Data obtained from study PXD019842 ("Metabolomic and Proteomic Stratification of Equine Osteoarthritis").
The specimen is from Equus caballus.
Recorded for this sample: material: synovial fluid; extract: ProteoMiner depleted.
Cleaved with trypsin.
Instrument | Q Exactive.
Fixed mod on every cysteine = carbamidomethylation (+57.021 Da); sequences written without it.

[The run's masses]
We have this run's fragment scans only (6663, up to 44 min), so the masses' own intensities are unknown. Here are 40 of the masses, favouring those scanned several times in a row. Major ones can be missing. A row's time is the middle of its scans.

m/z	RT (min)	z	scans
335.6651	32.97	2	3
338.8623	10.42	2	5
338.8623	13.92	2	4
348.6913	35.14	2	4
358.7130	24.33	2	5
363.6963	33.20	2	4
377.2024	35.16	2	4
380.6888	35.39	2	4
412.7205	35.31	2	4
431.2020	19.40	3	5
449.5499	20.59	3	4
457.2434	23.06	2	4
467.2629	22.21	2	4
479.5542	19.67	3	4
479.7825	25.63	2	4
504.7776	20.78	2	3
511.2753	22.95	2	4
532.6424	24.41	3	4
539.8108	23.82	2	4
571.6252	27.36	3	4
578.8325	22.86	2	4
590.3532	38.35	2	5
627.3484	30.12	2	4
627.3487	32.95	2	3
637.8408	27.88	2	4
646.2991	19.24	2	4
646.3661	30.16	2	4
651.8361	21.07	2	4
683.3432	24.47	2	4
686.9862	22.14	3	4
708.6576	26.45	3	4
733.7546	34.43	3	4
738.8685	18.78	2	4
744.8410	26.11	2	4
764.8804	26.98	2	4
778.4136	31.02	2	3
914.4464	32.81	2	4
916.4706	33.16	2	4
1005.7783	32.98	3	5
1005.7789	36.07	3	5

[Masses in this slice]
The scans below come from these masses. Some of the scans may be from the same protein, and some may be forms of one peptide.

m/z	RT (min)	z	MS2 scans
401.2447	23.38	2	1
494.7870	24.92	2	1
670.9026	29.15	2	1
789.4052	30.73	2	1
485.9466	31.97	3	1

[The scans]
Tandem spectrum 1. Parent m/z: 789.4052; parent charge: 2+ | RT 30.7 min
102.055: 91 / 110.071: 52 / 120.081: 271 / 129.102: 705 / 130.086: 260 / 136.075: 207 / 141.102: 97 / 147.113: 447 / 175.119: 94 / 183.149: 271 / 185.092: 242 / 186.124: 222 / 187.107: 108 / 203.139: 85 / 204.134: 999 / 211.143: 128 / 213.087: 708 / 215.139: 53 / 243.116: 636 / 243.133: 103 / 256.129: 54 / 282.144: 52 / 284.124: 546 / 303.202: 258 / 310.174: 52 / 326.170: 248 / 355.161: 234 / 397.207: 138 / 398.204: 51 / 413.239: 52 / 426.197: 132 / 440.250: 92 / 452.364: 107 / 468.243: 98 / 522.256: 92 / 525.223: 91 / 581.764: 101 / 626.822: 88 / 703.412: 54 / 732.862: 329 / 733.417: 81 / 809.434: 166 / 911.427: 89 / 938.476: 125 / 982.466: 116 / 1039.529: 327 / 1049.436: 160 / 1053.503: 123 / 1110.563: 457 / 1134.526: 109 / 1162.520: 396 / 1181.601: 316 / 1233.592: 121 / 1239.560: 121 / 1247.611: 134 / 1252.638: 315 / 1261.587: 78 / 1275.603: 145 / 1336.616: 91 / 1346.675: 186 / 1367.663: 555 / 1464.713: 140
Peak labels:
y2 204.134
internal-PD 213.087
y1-H2O 129.102
y13 1367.663
internal-PDA 284.124
y10 1110.563
y1 147.113
b11 1162.520
y14^2+ 732.862
y9 1039.529
y11 1181.601
y12 1252.638
a2 183.149
y1-NH3 130.086
y3 303.202
b3 326.170
internal-PD-CO 185.092
internal-PDAA 355.161
y2-H2O 186.124
y7 809.434
b12 1275.603
y14 1464.713
b4 397.207
a12 1247.611
internal-PDAAA 426.197
b2 211.143
y8 938.476
a11 1134.526
y2-NH3 187.107
internal-EL 243.133
b5 468.243
a5 440.250
Imm-E 102.055
y12^2+ 626.822
internal-EL-CO 215.139
Call: LPDAAATELEELVGK with a sodium ion in place of a proton (+21.982 Da); the site is not settled
Estimated confidence: 90%
Lower-ranked matches: -

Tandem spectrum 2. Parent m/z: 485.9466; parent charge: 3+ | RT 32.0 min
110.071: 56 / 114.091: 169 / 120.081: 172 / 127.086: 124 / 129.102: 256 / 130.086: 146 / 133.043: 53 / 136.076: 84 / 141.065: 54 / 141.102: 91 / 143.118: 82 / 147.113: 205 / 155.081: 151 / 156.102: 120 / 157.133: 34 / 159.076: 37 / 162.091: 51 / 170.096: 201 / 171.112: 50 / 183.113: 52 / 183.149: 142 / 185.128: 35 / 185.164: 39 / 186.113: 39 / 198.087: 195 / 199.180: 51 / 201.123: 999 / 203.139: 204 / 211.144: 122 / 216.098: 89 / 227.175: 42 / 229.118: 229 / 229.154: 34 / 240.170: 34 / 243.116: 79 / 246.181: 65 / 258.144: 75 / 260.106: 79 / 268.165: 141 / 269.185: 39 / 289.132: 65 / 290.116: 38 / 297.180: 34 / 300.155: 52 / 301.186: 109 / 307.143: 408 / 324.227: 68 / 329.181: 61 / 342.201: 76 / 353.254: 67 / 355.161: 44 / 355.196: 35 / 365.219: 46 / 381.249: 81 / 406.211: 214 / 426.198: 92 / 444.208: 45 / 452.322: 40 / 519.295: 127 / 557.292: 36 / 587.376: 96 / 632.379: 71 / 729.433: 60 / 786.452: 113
Peak labels:
a2 201.123
y2 307.143
y1-H2O 129.102
b2 229.118
y3 406.211
y1 147.113
internal-ASG-H2O 198.087
internal-GP 155.081
y1-NH3 130.086
internal-PL-CO 183.149
internal-IGP 268.165
y4 519.295
internal-GP-CO 127.086
internal-PL 211.144
y7 786.452
b5-H2O 426.198
internal-ASG 216.098
internal-GL-CO 143.118
internal-LIGP 381.249
internal-VC 260.106
internal-SGL 258.144
y5 632.379
internal-PLI 324.227
y2-H2O 289.132
internal-IASG 329.181
y6 729.433
internal-AS-H2O 141.065
Imm-C(cam) 133.043
b3 300.155
internal-LI-CO 199.180
internal-GL 171.112
y6^2+ 365.219
b5 444.208
internal-LI 227.175
y2-NH3 290.116
internal-AS 159.076
b6 557.292
internal-IA 185.128
internal-IA-CO 157.133
Call: DIASGLIGPLIVCK
Estimated confidence: 99%
Lower-ranked matches: -

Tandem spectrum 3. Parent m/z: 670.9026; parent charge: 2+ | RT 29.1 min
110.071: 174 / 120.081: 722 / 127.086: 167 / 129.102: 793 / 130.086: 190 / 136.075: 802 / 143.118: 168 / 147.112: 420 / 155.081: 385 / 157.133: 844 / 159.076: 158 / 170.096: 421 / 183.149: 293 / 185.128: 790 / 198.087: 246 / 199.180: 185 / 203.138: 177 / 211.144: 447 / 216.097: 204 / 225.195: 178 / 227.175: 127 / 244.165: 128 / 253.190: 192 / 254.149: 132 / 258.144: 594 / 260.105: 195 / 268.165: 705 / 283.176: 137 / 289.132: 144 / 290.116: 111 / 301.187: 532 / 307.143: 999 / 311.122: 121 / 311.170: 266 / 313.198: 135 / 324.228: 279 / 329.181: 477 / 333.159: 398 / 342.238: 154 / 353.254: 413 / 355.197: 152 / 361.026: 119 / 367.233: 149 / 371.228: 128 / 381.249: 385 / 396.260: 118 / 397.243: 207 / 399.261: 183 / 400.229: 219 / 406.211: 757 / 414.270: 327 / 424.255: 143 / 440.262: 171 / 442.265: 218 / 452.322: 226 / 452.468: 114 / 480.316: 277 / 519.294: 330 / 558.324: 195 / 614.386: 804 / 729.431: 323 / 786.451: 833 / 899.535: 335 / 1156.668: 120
Against scan 2, the neutral mass is about 115.03 Da lighter. Recurring here: that scan's y1, y2, y3, y4, y6 and y7. Shifted by that mass: scan 2's b3 to 185.128 (b2 here), b5 to 329.181 (b4 here), b6 to 442.265 (b5 here).
Peak labels:
y2 307.143
a2 157.133
y7 786.451
y1-H2O 129.102
b2 185.128
y3 406.211
internal-IGP 268.165
internal-SGL 258.144
a4 301.187
b4 329.181
y1 147.112
internal-LIGP 381.249
y8 899.535
y4 519.294
a5 414.270
y6 729.431
internal-PLI 324.228
b4-H2O 311.170
internal-ASG-H2O 198.087
b5 442.265
internal-ASG 216.097
y1-NH3 130.086
y2-H2O 289.132
b5-H2O 424.255
b3-H2O 254.149
a3 244.165
internal-SGLI 371.228
y11 1156.668
y2-NH3 290.116
Call: IASGLIGPLIVCK
Estimated confidence: 99%
Lower-ranked matches: -

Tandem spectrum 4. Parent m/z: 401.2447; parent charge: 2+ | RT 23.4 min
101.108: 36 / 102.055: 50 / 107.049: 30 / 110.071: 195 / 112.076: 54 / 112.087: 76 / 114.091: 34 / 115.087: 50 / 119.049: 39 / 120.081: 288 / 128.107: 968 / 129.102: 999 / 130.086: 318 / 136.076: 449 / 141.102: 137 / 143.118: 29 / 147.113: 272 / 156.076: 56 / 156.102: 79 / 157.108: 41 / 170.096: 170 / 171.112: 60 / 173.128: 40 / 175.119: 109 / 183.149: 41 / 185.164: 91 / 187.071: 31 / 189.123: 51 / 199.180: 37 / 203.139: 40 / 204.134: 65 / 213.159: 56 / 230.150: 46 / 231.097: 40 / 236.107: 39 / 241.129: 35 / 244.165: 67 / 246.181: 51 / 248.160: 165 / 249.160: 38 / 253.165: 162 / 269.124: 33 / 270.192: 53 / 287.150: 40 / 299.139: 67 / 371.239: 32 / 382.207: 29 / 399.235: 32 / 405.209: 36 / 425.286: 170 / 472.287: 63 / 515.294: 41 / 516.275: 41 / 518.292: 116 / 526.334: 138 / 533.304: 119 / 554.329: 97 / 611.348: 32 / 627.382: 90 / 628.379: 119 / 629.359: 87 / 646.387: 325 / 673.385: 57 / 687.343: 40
Peak labels:
y1-H2O 129.102
y1-NH3 130.086
y1 147.113
y2 248.160
a5 526.334
b5 554.329
y6 673.385
y2-H2O 230.150
a1 101.108
Call: KPQSLTK
Estimated confidence: 40%
Lower-ranked matches: none of these (60%)

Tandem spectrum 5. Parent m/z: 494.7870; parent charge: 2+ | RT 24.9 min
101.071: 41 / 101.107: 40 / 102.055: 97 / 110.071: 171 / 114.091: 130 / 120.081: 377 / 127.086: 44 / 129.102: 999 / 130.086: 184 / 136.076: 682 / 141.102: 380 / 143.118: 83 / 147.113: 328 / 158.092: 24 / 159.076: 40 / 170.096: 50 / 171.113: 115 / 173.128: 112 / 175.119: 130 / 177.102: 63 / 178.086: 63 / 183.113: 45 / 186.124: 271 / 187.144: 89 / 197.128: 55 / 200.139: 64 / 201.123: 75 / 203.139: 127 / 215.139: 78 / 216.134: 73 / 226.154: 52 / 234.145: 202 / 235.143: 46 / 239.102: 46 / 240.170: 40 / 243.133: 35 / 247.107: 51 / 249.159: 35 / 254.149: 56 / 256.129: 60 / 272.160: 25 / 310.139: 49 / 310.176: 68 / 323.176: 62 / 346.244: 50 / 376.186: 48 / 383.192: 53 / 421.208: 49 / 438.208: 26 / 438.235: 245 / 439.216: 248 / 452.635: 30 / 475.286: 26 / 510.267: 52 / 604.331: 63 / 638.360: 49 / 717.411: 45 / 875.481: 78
Peak labels:
y1-H2O 129.102
y1 147.113
y1-NH3 130.086
b2 171.113
Imm-E 102.055
a2 143.118
y8 875.481
y5 604.331
b3-H2O 254.149
y3 346.244
y6 717.411
Imm-K 101.107
y4 475.286
b3 272.160
Call: LGTLEEAKK
Estimated confidence: 99%
Lower-ranked matches: -

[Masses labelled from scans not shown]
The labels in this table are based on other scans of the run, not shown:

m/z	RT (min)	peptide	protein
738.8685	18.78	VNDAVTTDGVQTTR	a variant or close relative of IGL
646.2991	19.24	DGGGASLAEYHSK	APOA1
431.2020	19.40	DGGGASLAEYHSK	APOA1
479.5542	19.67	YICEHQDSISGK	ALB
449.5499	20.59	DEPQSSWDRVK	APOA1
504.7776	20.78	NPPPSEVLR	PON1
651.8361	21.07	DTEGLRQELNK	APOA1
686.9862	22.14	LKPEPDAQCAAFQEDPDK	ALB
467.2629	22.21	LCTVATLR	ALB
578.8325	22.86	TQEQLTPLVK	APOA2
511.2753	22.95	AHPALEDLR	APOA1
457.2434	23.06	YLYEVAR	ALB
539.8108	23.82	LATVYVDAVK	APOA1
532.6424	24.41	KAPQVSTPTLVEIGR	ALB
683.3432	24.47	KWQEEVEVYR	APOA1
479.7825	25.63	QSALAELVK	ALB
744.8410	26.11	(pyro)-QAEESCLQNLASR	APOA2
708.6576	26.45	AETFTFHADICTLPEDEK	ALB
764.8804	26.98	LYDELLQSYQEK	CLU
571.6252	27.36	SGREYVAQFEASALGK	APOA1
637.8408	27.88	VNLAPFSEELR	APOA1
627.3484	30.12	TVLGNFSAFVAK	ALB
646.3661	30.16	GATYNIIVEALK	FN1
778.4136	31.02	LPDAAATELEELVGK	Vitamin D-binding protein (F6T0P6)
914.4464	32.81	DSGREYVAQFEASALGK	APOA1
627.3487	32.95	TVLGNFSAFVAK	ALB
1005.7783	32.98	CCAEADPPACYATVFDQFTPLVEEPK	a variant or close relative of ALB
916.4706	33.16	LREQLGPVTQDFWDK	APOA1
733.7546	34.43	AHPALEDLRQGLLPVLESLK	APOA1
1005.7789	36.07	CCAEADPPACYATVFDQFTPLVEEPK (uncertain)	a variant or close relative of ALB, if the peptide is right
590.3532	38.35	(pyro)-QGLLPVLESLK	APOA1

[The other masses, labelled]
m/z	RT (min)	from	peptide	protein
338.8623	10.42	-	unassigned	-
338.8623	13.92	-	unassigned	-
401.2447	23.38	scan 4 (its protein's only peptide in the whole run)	KPQSLTK (only a guess)	BCHE, if the peptide is right (rests on one peptide)
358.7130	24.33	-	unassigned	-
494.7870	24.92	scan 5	LGTLEEAKK	CLU
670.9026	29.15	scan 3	IASGLIGPLIVCK	Ceruloplasmin (F6PQ46)
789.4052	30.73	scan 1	LPDAAATELEELVGK + a sodium ion in place of a proton (+21.982 Da) (site open)	Vitamin D-binding protein (F6T0P6)
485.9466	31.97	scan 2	DIASGLIGPLIVCK	Ceruloplasmin (F6PQ46)
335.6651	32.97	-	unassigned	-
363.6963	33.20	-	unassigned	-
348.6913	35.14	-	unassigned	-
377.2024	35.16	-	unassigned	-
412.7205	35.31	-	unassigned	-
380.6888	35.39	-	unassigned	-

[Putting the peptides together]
- Scans 2 and 3: 2 peptides of Ceruloplasmin (CP, F6PQ46). These scans cover residues 187-200 of its 1066 residues.